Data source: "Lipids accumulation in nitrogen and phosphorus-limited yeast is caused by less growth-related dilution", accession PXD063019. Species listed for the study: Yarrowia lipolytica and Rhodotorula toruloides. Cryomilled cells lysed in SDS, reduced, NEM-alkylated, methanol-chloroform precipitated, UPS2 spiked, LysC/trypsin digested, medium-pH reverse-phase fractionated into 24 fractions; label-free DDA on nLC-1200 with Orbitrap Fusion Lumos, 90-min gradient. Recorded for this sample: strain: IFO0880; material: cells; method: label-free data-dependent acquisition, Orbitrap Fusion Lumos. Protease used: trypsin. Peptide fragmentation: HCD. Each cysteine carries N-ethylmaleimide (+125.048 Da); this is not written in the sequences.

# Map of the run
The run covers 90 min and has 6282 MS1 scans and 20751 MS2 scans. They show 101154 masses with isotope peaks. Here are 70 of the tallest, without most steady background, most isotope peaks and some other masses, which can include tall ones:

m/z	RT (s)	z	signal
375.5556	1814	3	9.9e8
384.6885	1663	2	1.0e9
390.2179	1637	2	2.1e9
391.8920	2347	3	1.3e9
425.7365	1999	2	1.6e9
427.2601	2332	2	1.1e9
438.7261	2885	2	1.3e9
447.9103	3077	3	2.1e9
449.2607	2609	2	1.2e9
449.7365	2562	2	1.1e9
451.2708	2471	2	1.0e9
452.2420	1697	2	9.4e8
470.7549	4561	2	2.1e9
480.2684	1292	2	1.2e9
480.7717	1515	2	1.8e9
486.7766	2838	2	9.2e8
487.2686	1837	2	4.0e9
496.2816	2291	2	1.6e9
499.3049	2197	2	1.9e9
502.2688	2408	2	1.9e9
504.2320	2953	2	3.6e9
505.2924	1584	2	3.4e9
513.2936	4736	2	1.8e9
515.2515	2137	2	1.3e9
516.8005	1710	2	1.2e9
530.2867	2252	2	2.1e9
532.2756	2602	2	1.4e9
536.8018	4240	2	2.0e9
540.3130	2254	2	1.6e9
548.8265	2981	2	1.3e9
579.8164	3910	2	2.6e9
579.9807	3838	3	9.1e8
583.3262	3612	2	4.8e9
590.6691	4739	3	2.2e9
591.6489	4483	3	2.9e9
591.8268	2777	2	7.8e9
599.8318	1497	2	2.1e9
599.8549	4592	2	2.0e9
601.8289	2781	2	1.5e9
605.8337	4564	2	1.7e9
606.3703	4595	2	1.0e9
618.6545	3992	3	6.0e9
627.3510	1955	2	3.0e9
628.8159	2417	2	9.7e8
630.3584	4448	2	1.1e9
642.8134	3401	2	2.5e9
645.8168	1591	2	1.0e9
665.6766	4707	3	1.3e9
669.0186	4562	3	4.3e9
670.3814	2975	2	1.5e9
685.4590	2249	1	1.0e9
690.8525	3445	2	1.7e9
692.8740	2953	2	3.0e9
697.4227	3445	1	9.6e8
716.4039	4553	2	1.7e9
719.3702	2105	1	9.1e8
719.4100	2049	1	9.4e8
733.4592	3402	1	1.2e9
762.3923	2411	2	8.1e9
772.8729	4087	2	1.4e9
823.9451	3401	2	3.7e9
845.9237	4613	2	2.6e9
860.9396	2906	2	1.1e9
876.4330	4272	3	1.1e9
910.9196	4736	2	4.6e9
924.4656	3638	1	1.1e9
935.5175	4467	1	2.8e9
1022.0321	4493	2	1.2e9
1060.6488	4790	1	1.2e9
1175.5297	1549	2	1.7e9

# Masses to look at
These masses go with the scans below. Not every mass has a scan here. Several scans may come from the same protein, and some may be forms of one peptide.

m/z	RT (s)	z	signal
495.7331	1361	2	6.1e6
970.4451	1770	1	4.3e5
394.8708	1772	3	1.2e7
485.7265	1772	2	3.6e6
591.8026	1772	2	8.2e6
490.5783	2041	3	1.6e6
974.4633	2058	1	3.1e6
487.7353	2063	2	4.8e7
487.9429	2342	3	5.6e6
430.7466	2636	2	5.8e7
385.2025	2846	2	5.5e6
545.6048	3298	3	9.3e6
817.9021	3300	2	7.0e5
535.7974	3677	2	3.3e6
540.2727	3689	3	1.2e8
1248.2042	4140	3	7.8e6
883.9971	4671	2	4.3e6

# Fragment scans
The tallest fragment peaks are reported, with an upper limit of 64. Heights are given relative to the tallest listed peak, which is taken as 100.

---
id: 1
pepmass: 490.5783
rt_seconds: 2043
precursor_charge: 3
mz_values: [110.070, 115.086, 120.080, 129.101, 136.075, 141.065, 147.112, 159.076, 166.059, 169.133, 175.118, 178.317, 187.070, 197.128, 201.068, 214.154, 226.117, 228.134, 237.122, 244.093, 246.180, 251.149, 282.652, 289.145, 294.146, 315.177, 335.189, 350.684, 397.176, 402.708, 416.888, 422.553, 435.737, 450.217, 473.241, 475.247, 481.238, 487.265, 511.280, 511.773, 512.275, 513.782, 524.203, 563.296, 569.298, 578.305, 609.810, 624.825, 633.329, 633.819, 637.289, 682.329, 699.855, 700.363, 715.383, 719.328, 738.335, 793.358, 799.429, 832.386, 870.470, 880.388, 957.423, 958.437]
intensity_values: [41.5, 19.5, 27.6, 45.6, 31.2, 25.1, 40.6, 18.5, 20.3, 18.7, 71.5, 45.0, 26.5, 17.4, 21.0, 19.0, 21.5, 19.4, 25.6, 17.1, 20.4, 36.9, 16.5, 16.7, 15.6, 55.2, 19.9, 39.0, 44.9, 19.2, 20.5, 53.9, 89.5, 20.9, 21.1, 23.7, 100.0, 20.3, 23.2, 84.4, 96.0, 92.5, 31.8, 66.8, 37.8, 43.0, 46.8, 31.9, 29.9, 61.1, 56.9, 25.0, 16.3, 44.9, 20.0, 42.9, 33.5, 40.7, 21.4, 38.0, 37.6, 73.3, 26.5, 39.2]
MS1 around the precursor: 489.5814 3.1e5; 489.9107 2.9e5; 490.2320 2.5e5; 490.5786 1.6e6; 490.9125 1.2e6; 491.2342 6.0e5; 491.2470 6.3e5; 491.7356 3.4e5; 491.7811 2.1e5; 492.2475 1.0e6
Best hit: ADQEGVAVHLDSTK [very strong]
Protein: Acyl-CoA N-acyltransferase (FGENESH: predicted gene_3.32, A0A0K3CAZ7)
Peak identities: y1 (147.112) | y3 (335.189) | y4 (450.217) | y5 (563.296) | y6 (700.363) | y6 2+ (350.684) | y7 (799.429) | y8 (870.470) | y8 2+ (435.737) | y10 2+ (513.782) | y11 2+ (578.305) | y13 2+ (699.855) | b2 (187.070) | y1-H2O (129.101) | y11-H2O 2+ (569.298) | y12-H2O 2+ (633.329) | y12-NH3 2+ (633.819) | a2 (159.076) | internal-GVA (228.134) | imm(H) (110.070)

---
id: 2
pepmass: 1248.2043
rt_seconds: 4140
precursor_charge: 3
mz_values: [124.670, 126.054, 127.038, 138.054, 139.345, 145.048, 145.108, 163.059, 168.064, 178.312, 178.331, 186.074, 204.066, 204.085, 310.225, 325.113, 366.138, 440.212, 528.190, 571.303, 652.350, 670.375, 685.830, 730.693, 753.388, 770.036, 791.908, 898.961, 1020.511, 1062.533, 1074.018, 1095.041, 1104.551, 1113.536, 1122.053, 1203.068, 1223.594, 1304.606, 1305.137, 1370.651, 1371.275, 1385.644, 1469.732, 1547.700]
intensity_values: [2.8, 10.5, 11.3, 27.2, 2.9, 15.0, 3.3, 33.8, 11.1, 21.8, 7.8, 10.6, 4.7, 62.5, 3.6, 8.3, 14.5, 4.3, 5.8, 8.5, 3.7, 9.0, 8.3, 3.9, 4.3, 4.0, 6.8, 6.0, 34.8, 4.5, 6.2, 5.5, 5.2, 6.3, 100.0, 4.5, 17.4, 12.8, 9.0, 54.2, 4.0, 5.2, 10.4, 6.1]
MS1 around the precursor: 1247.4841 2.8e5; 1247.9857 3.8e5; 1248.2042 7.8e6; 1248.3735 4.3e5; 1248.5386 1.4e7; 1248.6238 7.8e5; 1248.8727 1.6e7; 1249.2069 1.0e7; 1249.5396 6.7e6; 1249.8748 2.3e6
Best hit: N(HexNAc2Hex8)ETLLVPSSHTCFPTLR [strong]
Protein: Vacuolar sorting protein Vps3844 C-terminal domain-containing protein (FGENESH: predicted gene_2.9, A0A0K3C5L4)
Peak identities: y11 (1370.651) | y11 2+ (685.830) | y12 (1469.732) | y13 2+ (791.908) | y15 2+ (898.961) | b5 (571.303) | b6 (670.375) | b4-H2O (440.212) | ox HexNAc fragment (138.054) | ox HexNAc-2H2O (168.064) | ox HexNAc-H2O (186.074) | ox HexNAc (204.085) | ox HexHexNAc (366.138) | ox Hex2HexNAc (528.190) | Y0 2+ (1020.511) | Y1 2+ (1122.053) | Y2 2+ (1223.594) | Y3 2+ (1304.606) | Y4 2+ (1385.644)

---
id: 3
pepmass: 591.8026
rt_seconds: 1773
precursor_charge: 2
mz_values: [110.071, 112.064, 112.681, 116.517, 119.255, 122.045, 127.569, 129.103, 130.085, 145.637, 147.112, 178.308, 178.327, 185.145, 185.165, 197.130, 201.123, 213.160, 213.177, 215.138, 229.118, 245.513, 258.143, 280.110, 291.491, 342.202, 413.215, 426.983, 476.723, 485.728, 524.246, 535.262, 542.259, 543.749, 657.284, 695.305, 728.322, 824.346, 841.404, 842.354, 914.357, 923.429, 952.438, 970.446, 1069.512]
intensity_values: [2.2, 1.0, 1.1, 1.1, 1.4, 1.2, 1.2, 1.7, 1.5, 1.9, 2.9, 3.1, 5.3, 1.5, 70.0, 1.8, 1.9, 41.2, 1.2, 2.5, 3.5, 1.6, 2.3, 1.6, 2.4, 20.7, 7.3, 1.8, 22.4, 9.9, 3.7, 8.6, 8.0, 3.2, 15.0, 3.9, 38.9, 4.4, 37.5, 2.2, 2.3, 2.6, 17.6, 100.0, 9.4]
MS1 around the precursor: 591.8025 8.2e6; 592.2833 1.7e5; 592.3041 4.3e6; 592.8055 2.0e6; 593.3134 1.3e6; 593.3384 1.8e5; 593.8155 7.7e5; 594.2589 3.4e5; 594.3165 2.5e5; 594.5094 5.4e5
Best hit: LVELADEHEK [very strong]
Protein: Vacuolar sorting protein Vps3844 C-terminal domain-containing protein (FGENESH: predicted gene_2.9, A0A0K3C5L4)
Peak identities: y1 (147.112) | y3 (413.215) | y4 (542.259) | y5 (657.284) | y6 (728.322) | y7 (841.404) | y8 (970.446) | y8 2+ (485.728) | y9 (1069.512) | y9 2+ (535.262) | b2 (213.160) | b3 (342.202) | y1-H2O (129.103) | y1-NH3 (130.085) | y2-H2O (258.143) | y4-H2O (524.246) | y8-H2O (952.438) | y8-H2O 2+ (476.723) | a2 (185.165) | internal-VE-CO (201.123) | internal-VE (229.118) | imm(H) (110.071)

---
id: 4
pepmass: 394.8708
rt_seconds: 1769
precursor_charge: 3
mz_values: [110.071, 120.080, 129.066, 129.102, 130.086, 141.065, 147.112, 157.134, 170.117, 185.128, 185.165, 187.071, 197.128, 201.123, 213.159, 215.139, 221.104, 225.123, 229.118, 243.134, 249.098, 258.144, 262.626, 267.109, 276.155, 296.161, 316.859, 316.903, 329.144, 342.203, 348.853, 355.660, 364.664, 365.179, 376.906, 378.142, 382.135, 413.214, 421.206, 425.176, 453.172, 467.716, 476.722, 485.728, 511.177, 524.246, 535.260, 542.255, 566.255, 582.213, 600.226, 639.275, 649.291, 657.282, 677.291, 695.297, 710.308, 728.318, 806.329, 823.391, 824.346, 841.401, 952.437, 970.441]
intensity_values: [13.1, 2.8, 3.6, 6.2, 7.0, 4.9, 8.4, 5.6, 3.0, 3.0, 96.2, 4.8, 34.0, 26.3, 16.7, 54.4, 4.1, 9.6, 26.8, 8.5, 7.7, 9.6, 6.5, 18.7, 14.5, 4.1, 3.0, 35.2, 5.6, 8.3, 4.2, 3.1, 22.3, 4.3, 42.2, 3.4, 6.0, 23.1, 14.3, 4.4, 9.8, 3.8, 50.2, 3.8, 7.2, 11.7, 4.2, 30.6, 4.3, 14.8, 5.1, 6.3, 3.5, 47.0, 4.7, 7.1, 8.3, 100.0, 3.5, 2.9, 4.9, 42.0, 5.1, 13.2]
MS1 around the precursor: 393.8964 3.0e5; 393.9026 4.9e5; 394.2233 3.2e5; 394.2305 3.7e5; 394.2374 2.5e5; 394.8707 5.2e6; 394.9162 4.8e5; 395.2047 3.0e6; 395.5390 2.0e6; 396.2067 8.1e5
Same neutral mass as scan 3, at another charge and at about the same time. Recurring here: scan 3's y3, y4, y5, y6, y7, y8, y8 2+ and y9 2+.
Best hit: LVELADEHEK [very strong]
Protein: Vacuolar sorting protein Vps3844 C-terminal domain-containing protein (FGENESH: predicted gene_2.9, A0A0K3C5L4)
Peak identities: y1 (147.112) | y2 (276.155) | y3 (413.214) | y4 (542.255) | y5 (657.282) | y5 2+ (329.144) | y6 (728.318) | y6 2+ (364.664) | y7 (841.401) | y7 2+ (421.206) | y8 (970.441) | y8 2+ (485.728) | y9 2+ (535.260) | b2 (213.159) | b3 (342.203) | y1-H2O (129.102) | y1-NH3 (130.086) | y2-H2O (258.144) | y4-H2O (524.246) | y4-H2O 2+ (262.626) | y5-H2O (639.275) | y6-H2O (710.308) | y6-H2O 2+ (355.660) | y7-H2O (823.391) | y8-H2O (952.437) | y8-H2O 2+ (476.722) | a2 (185.165) | internal-LA-CO (157.134) | internal-LA (185.128) | internal-AD (187.071) | internal-VE-CO (201.123) | internal-EL-CO (215.139) | internal-EL-H2O (225.123) | internal-VE (229.118) | internal-EL (243.134) | internal-EH-H2O (249.098) | internal-EH (267.109) | internal-DEH (382.135) | internal-ADEH (453.172) | internal-DEHE (511.177) | imm(H) (110.071)

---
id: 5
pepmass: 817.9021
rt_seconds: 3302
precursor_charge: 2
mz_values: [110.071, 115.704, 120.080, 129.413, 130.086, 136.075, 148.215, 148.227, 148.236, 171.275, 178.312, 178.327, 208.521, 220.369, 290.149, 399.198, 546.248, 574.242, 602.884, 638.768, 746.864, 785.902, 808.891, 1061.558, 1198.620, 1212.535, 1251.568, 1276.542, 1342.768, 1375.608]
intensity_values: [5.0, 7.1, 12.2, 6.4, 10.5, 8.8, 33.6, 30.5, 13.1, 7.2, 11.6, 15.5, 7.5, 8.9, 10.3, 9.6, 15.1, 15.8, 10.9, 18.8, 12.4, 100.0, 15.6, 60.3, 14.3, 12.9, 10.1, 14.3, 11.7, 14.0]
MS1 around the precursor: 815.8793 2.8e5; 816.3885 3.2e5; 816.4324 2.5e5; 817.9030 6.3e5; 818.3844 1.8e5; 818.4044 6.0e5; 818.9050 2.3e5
Best hit: AAFM(ox)HPQFNTDVLK [strong]
Protein: Translation initiation factor RLI1 (Rt10032_c04g2133, A0A511KDU7)
Peak identities: y9 (1061.558) | y10 (1198.620) | y12 2+ (746.864) | b3 (290.149) | b5 (574.242) | b11 (1276.542) | b11 2+ (638.768) | b12 (1375.608) | y1-NH3 (130.086) | b11-CH4SO (1212.535) | a5 (546.248) | prec-CH4SO 2+ (785.902) | prec-H2O 2+ (808.891) | imm(H) (110.071) | imm(F) (120.080)

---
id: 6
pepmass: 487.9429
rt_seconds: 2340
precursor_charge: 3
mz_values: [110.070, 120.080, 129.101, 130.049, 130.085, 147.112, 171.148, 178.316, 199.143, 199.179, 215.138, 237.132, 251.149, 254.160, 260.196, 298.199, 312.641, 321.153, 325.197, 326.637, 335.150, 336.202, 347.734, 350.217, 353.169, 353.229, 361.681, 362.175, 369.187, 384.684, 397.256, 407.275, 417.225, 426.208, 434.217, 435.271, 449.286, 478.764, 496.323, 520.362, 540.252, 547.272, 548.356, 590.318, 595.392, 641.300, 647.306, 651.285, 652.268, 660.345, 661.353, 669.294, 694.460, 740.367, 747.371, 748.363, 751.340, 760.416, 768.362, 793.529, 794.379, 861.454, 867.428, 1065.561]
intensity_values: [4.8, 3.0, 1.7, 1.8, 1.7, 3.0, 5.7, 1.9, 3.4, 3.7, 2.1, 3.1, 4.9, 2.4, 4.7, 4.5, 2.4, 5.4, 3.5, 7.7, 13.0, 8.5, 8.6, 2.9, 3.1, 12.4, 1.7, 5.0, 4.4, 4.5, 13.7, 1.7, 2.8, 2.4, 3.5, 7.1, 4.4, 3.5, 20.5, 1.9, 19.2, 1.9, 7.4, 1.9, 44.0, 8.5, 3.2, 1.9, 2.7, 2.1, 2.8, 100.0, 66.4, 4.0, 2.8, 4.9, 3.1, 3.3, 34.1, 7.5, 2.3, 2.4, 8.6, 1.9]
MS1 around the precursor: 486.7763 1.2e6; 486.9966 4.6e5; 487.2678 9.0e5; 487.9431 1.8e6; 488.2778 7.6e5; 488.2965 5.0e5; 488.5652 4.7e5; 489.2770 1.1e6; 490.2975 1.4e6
Best hit: RPDGNEVVVVHLK [very strong]
Protein: Vacuolar sorting protein Vps3844 C-terminal domain-containing protein (FGENESH: predicted gene_2.9, A0A0K3C5L4)
Peak identities: y1 (147.112) | y2 (260.196) | y3 (397.256) | y4 (496.323) | y5 (595.392) | y5 2+ (298.199) | y6 (694.460) | y6 2+ (347.734) | y7 (793.529) | b2 (254.160) | b3 (369.187) | b4 (426.208) | b5 (540.252) | b6 (669.294) | b6 2+ (335.150) | b7 (768.362) | b7 2+ (384.684) | b8 (867.428) | b8 2+ (434.217) | b10 (1065.561) | y1-H2O (129.101) | y1-NH3 (130.085) | b2-NH3 (237.132) | b6-H2O (651.285) | b6-NH3 (652.268) | b6-NH3 2+ (326.637) | b7-NH3 (751.340) | a6 (641.300) | a7 (740.367) | internal-VV-CO (171.148) | internal-VV (199.143) | internal-HL (251.149) | internal-VVH (336.202) | internal-VHL (350.217) | internal-VVVH (435.271) | internal-VVHL (449.286) | imm(H) (110.070)

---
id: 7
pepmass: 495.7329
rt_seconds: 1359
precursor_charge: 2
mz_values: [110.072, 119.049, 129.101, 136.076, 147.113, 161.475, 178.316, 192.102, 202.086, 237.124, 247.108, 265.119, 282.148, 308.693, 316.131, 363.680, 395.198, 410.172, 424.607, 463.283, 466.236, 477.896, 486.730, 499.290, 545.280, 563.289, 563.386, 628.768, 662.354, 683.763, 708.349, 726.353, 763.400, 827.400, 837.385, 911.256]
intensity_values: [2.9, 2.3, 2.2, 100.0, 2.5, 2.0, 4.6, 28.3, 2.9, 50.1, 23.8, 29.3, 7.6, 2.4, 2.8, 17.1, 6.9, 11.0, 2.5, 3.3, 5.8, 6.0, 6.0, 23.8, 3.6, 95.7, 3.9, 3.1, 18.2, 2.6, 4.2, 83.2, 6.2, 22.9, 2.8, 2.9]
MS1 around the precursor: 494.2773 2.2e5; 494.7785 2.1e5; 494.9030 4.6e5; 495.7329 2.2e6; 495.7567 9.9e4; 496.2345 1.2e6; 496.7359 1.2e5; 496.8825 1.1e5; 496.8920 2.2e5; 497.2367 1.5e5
Best hit: YTYPAM(ox)TK [very strong]
Protein: Translation initiation factor RLI1 (Rt10032_c04g2133, A0A511KDU7)
Peak identities: y1 (147.113) | y3 (395.198) | y4 (466.236) | y5 (563.289) | y5 2+ (282.148) | y6 (726.353) | y6 2+ (363.680) | y7 (827.400) | b2 (265.119) | y1-H2O (129.101) | y5-CH4SO (499.290) | y5-H2O (545.280) | y6-CH4SO (662.354) | y6-H2O (708.349) | y7-CH4SO (763.400) | b2-H2O (247.108) | b3-H2O (410.172) | a2 (237.124) | prec-H2O 2+ (486.730) | imm(Y) (136.076)

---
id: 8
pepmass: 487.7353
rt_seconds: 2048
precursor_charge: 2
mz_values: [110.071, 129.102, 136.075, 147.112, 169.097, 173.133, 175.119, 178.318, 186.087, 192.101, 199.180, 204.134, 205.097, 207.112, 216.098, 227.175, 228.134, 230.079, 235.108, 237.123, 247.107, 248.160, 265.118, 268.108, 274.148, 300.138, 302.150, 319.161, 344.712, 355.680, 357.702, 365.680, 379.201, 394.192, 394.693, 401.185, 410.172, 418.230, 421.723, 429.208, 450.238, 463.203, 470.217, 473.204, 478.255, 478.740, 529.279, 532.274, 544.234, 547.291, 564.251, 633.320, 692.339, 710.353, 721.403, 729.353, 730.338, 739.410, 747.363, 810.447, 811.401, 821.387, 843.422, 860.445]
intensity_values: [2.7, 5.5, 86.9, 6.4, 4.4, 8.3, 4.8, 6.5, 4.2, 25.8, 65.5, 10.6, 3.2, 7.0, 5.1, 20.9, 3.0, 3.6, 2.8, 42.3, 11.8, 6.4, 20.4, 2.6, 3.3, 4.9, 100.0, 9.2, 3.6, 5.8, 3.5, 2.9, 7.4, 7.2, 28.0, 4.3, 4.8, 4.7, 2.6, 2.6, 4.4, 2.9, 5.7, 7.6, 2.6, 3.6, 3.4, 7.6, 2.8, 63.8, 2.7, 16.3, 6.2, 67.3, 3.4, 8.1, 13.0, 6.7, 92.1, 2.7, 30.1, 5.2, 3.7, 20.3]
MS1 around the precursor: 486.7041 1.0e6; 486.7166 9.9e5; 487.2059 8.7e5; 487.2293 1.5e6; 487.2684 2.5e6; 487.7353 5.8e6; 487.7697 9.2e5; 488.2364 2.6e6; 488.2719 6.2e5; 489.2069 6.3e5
Against scan 7, the neutral mass is about 16.00 Da lighter. Recurring here: scan 7's b2 and y1. Shifted by that mass, divided by the ion's charge: that scan's y3 to 379.201, y4 to 450.238, y5 to 547.291, y5 2+ to 274.148, y6 to 710.353.
Best hit: YTYPAMTK [very strong]
Protein: Translation initiation factor RLI1 (Rt10032_c04g2133, A0A511KDU7)
Peak identities: y1 (147.112) | y2 (248.160) | y3 (379.201) | y4 (450.238) | y5 (547.291) | y5 2+ (274.148) | y6 (710.353) | y6 2+ (355.680) | y7 (811.401) | b2 (265.118) | y1-H2O (129.102) | y5-H2O (529.279) | y6-H2O (692.339) | b2-H2O (247.107) | b3-H2O (410.172) | a2 (237.123) | internal-PAM (300.138) | internal-PAMT (401.185) | internal-YPAM (463.203) | imm(Y) (136.075)

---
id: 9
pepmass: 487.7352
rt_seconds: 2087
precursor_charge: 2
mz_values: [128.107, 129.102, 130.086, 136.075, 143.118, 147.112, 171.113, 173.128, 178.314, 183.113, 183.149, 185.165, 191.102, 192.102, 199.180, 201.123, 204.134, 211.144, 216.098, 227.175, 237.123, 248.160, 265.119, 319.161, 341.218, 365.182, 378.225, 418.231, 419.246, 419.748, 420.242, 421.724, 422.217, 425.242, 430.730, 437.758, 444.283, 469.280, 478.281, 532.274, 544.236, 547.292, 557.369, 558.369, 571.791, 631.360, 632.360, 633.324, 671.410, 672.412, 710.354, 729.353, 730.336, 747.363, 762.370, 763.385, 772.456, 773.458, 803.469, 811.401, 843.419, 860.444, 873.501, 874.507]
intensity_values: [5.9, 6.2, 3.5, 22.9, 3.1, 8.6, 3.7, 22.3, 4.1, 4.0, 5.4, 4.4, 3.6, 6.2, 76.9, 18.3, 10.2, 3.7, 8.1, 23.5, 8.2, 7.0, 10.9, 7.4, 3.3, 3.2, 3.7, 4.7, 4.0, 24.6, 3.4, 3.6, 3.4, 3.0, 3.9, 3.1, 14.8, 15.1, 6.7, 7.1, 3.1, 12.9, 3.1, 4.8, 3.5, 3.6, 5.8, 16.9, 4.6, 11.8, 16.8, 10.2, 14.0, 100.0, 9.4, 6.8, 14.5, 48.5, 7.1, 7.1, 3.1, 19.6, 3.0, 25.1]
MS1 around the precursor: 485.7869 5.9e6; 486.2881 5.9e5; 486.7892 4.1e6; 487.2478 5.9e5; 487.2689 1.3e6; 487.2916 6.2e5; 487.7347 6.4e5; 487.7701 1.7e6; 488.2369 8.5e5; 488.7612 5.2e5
Same precursor as scan 8. Shared peaks include that scan's b2, y1, y2, y5, y6 and y7.
Best hit: YTYPAMTK [strong]
Protein: Translation initiation factor RLI1 (Rt10032_c04g2133, A0A511KDU7)
Peak identities: y1 (147.112) | y2 (248.160) | y5 (547.292) | y6 (710.354) | y7 (811.401) | b2 (265.119) | y1-H2O (129.102) | y1-NH3 (130.086) | a2 (237.123) | imm(Y) (136.075)

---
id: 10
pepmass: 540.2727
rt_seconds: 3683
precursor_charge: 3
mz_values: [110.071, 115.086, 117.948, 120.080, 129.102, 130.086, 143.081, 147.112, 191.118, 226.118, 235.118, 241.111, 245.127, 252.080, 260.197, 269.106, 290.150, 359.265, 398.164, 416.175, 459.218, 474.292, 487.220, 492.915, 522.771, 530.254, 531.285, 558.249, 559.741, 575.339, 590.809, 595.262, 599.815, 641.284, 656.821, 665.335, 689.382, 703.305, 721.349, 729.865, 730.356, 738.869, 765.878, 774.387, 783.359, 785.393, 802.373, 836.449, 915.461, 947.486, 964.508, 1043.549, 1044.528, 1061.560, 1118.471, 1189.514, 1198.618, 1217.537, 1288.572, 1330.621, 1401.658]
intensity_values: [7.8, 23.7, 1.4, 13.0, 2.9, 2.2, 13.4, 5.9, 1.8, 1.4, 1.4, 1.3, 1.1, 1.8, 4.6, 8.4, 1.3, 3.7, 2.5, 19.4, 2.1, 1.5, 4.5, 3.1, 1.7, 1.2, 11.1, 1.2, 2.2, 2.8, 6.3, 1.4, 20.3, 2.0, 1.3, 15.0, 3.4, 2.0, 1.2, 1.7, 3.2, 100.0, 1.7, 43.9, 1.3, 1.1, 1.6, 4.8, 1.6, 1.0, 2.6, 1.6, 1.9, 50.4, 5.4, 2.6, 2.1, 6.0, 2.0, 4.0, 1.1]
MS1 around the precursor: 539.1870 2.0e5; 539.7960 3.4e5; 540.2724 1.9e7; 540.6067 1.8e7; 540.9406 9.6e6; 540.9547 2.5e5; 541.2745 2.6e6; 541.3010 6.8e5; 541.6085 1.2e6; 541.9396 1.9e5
Compared with scan 5, the neutral mass is about 15.99 Da lighter. Recurring here: scan 5's b3, y9 and y10. Moved by the same mass, divided by the ion's charge: that scan's b5 to 558.249, y12 2+ to 738.869.
Best hit: AAFMHPQFNTDVLK [very strong]
Protein: Translation initiation factor RLI1 (Rt10032_c04g2133, A0A511KDU7)
Peak identities: y1 (147.112) | y2 (260.197) | y3 (359.265) | y4 (474.292) | y5 (575.339) | y6 (689.382) | y7 (836.449) | y8 (964.508) | y9 (1061.560) | y9 2+ (531.285) | y10 (1198.618) | y10 2+ (599.815) | y11 2+ (665.335) | y12 2+ (738.869) | y12 3+ (492.915) | y13 2+ (774.387) | b2 (143.081) | b3 (290.150) | b5 (558.249) | b7 (783.359) | y1-H2O (129.102) | y1-NH3 (130.086) | y8-NH3 (947.486) | y9-H2O (1043.549) | y9-NH3 (1044.528) | y9-NH3 2+ (522.771) | y10-H2O 2+ (590.809) | y11-NH3 2+ (656.821) | y12-H2O 2+ (729.865) | y12-NH3 2+ (730.356) | y13-NH3 2+ (765.878) | a2 (115.086) | a5 (530.254) | internal-PQ (226.118) | internal-HP (235.118) | internal-MH-CO (241.111) | internal-MH (269.106) | internal-FMH (416.175) | internal-PQFNTD (703.305) | imm(H) (110.071) | imm(F) (120.080)

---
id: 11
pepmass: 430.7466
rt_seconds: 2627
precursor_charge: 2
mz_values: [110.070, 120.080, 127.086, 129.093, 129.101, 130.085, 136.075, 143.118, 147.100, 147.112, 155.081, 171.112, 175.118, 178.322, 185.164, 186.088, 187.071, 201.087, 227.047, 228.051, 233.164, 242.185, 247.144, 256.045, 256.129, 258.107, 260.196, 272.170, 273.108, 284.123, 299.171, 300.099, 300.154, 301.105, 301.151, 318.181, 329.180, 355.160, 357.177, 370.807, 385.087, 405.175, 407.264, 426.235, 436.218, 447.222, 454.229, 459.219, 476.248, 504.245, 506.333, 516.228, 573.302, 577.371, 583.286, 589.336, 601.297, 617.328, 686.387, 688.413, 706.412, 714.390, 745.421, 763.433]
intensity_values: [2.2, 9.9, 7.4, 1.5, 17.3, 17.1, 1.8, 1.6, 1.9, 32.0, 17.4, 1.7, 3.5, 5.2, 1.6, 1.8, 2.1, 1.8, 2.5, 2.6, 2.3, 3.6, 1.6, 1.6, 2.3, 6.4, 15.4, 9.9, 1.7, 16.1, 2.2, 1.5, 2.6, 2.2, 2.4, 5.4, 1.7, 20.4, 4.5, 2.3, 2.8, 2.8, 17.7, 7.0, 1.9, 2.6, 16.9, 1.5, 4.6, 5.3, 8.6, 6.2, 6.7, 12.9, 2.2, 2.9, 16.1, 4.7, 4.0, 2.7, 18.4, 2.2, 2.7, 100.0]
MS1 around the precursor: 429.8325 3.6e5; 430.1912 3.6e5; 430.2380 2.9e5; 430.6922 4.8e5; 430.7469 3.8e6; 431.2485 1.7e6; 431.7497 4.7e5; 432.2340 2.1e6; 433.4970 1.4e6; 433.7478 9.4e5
Best hit: PGEAVFLK [very strong]
Protein: Mannose-6-phosphate isomerase (FGENESH: predicted gene_1.213, A0A0K3C6T1)
Peak identities: y1 (147.112) | y2 (260.196) | y3 (407.264) | y4 (506.333) | y5 (577.371) | y6 (706.412) | y7 (763.433) | b2 (155.081) | b3 (284.123) | b4 (355.160) | b5 (454.229) | b6 (601.297) | y1-H2O (129.101) | y1-NH3 (130.085) | y2-H2O (242.185) | y7-H2O (745.421) | b5-H2O (436.218) | b6-H2O (583.286) | a2 (127.086) | a3 (256.129) | a5 (426.235) | a6 (573.302) | internal-AV-CO (143.118) | internal-AV (171.112) | internal-GE (187.071) | internal-EA (201.087) | internal-VF (247.144) | internal-GEA (258.107) | internal-EAV (300.154) | internal-AVF (318.181) | internal-GEAV (357.177) | internal-EAVF (447.222) | imm(F) (120.080)

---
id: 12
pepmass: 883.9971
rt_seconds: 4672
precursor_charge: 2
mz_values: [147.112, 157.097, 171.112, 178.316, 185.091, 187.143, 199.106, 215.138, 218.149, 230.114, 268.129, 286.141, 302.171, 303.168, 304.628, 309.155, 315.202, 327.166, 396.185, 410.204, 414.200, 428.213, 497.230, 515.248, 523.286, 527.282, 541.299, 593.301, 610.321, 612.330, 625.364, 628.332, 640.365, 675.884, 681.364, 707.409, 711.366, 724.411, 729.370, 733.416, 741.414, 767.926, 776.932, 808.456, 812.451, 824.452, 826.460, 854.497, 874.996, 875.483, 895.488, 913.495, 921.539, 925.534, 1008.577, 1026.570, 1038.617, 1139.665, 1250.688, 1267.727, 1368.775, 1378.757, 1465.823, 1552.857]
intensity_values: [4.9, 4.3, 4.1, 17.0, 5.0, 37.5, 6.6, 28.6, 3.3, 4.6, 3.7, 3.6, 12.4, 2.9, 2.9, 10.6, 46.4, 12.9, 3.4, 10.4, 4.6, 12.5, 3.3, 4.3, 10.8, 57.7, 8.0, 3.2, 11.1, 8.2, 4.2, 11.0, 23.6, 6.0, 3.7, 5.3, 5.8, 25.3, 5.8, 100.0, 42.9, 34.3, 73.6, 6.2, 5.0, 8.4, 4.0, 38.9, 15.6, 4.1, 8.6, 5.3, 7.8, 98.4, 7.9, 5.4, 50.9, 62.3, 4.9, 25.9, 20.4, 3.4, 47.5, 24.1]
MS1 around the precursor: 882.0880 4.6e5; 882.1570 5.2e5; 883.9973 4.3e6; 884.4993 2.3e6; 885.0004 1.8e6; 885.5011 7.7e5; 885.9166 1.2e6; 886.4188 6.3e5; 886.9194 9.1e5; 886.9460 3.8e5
Best hit: TLSPTQTIALTLPDPAK [very strong]
Protein: Vacuolar sorting protein Vps3844 C-terminal domain-containing protein (FGENESH: predicted gene_2.9, A0A0K3C5L4)
Peak identities: y1 (147.112) | y2 (218.149) | y3 (315.202) | y5 (527.282) | y6 (640.365) | y7 (741.414) | y8 (854.497) | y9 (925.534) | y10 (1038.617) | y11 (1139.665) | y12 (1267.727) | y13 (1368.775) | y14 (1465.823) | y14 2+ (733.416) | y15 (1552.857) | y15 2+ (776.932) | b2 (215.138) | b3 (302.171) | b6 (628.332) | b7 (729.370) | b9 (913.495) | y12-NH3 (1250.688) | y12-H2O 2+ (625.364) | y13-H2O 2+ (675.884) | y14-H2O 2+ (724.411) | y15-H2O 2+ (767.926) | b6-H2O (610.321) | b7-H2O (711.366) | b8-H2O (824.452) | b9-H2O (895.488) | b10-H2O (1008.577) | a2 (187.143) | prec-H2O 2+ (874.996) | prec-NH3 2+ (875.483) | internal-SP-CO (157.097) | internal-PT-CO (171.112) | internal-SP (185.091) | internal-PT (199.106) | internal-TQ (230.114) | internal-SPT-H2O (268.129) | internal-SPT (286.141) | internal-PTQ-H2O (309.155) | internal-PTQ (327.166) | internal-SPTQ (414.200) | internal-PTQT (428.213) | internal-PTQTI (541.299) | internal-PTQTIA (612.330)

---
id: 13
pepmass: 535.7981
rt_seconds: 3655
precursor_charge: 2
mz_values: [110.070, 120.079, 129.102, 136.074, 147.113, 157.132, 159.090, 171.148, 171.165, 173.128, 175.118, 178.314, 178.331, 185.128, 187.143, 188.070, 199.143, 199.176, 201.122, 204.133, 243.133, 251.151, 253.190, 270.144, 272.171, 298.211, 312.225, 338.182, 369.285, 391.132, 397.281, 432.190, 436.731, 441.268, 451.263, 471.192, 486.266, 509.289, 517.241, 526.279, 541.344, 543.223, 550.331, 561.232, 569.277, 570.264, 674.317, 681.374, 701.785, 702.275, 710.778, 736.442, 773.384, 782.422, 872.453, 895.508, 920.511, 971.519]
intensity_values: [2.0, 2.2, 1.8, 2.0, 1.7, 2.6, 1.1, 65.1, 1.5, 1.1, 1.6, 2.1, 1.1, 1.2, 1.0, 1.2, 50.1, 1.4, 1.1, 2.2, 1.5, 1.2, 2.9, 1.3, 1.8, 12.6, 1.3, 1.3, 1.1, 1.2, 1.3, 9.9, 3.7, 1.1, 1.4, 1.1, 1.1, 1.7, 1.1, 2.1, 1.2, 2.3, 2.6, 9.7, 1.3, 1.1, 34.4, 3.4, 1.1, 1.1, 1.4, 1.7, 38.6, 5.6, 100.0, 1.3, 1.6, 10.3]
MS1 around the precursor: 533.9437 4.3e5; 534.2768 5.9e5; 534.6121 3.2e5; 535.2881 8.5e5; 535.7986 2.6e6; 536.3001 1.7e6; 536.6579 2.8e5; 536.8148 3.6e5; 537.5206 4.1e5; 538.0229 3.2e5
Best hit: VVVVLECGK [very strong]
Protein: Vacuolar sorting protein Vps3844 C-terminal domain-containing protein (FGENESH: predicted gene_2.9, A0A0K3C5L4)
Peak identities: y1 (147.113) | y2 (204.133) | y3 (432.190) | y4 (561.232) | y5 (674.317) | y6 (773.384) | y7 (872.453) | y7 2+ (436.731) | y8 (971.519) | y8 2+ (486.266) | b2 (199.143) | b3 (298.211) | b4 (397.281) | y1-H2O (129.102) | y4-H2O (543.223) | a2 (171.148) | a4 (369.285) | internal-LE (243.133) | internal-VVL (312.225) | internal-VVLE (441.268) | internal-LEC (471.192)
Likely also present: SSLTMVLYR (2+, m/z 535.29): y1 (175.118) | y2 (338.182) | y3 (451.263) | y4 (550.331) | y5 (681.374) | y6 (782.422) | y7 (895.508)

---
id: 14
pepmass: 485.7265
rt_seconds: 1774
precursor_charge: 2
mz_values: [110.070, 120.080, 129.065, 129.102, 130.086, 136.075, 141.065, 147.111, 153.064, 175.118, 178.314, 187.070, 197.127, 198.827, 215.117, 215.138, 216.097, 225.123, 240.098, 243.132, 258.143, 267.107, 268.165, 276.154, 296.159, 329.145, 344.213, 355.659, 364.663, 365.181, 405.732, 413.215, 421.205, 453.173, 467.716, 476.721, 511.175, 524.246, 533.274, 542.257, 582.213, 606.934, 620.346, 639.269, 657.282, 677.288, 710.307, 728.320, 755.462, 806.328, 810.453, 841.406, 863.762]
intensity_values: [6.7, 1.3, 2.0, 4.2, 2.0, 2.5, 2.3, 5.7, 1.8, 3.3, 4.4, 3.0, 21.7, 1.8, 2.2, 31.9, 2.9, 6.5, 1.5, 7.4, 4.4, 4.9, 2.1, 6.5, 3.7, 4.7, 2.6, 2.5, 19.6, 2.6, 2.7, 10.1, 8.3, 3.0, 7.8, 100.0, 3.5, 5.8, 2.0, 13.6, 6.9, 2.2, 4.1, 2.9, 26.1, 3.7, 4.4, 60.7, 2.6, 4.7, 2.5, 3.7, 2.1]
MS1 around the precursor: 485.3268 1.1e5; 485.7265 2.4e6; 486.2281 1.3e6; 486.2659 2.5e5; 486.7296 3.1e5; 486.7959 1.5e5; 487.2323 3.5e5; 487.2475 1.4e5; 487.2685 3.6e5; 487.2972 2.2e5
Compared with scan 4, this peptide measures about 212.15 Da lighter. The two peak together, so the shorter may have broken off the longer in the ion source. Shared peaks include that scan's y3, y4, y5, y5 2+, y6, y6 2+, y7 and y7 2+.
Best hit: ELADEHEK [very strong]
Protein: Vacuolar sorting protein Vps3844 C-terminal domain-containing protein (FGENESH: predicted gene_2.9, A0A0K3C5L4)
Peak identities: y1 (147.111) | y2 (276.154) | y3 (413.215) | y4 (542.257) | y5 (657.282) | y5 2+ (329.145) | y6 (728.320) | y6 2+ (364.663) | y7 (841.406) | y7 2+ (421.205) | b2 (243.132) | y1-H2O (129.102) | y1-NH3 (130.086) | y2-H2O (258.143) | y4-H2O (524.246) | y5-H2O (639.269) | y6-H2O (710.307) | y6-H2O 2+ (355.659) | b2-H2O (225.123) | b3-H2O (296.159) | b6-H2O (677.288) | b7-H2O (806.328) | a2 (215.138) | prec-H2O 2+ (476.721) | internal-AD (187.070) | internal-EH (267.107) | internal-ADEH (453.173) | internal-DEHE (511.175) | imm(H) (110.070)

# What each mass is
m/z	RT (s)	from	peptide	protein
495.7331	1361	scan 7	YTYPAM(ox)TK	Translation initiation factor RLI1 (A0A511KDU7)
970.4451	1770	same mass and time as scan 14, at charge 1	ELADEHEK	Vacuolar sorting protein Vps3844 C-terminal domain-containing protein (A0A0K3C5L4)
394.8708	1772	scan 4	LVELADEHEK	Vacuolar sorting protein Vps3844 C-terminal domain-containing protein (A0A0K3C5L4)
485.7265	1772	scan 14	ELADEHEK	Vacuolar sorting protein Vps3844 C-terminal domain-containing protein (A0A0K3C5L4)
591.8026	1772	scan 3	LVELADEHEK	Vacuolar sorting protein Vps3844 C-terminal domain-containing protein (A0A0K3C5L4)
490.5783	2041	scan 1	ADQEGVAVHLDSTK	Acyl-CoA N-acyltransferase (A0A0K3CAZ7)
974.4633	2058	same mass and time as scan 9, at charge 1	YTYPAMTK	Translation initiation factor RLI1 (A0A511KDU7)
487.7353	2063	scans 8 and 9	YTYPAMTK	Translation initiation factor RLI1 (A0A511KDU7)
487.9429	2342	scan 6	RPDGNEVVVVHLK	Vacuolar sorting protein Vps3844 C-terminal domain-containing protein (A0A0K3C5L4)
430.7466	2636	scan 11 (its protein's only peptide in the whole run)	PGEAVFLK	Mannose-6-phosphate isomerase (A0A0K3C6T1) (rests on one peptide)
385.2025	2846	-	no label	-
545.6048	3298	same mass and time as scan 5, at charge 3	AAFM(ox)HPQFNTDVLK	Translation initiation factor RLI1 (A0A511KDU7)
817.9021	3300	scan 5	AAFM(ox)HPQFNTDVLK	Translation initiation factor RLI1 (A0A511KDU7)
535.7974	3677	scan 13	VVVVLECGK	Vacuolar sorting protein Vps3844 C-terminal domain-containing protein (A0A0K3C5L4)
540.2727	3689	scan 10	AAFMHPQFNTDVLK	Translation initiation factor RLI1 (A0A511KDU7)
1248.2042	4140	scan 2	N(HexNAc2Hex8)ETLLVPSSHTCFPTLR	Vacuolar sorting protein Vps3844 C-terminal domain-containing protein (A0A0K3C5L4)
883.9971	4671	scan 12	TLSPTQTIALTLPDPAK	Vacuolar sorting protein Vps3844 C-terminal domain-containing protein (A0A0K3C5L4)

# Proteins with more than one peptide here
- Scans 2, 3, 4, 6, 12, 13 and 14: 6 peptides of Vacuolar sorting protein Vps3844 C-terminal domain-containing protein (FGENESH: predicted gene_2.9, A0A0K3C5L4). These scans cover residues 90-98, 222-244, 277-293 and 347-363 of its 463 residues.
- Scans 5, 7, 8, 9 and 10: 2 peptides of Translation initiation factor RLI1 (Rt10032_c04g2133, A0A511KDU7). These scans cover residues 350-357 and 436-449 of its 627 residues.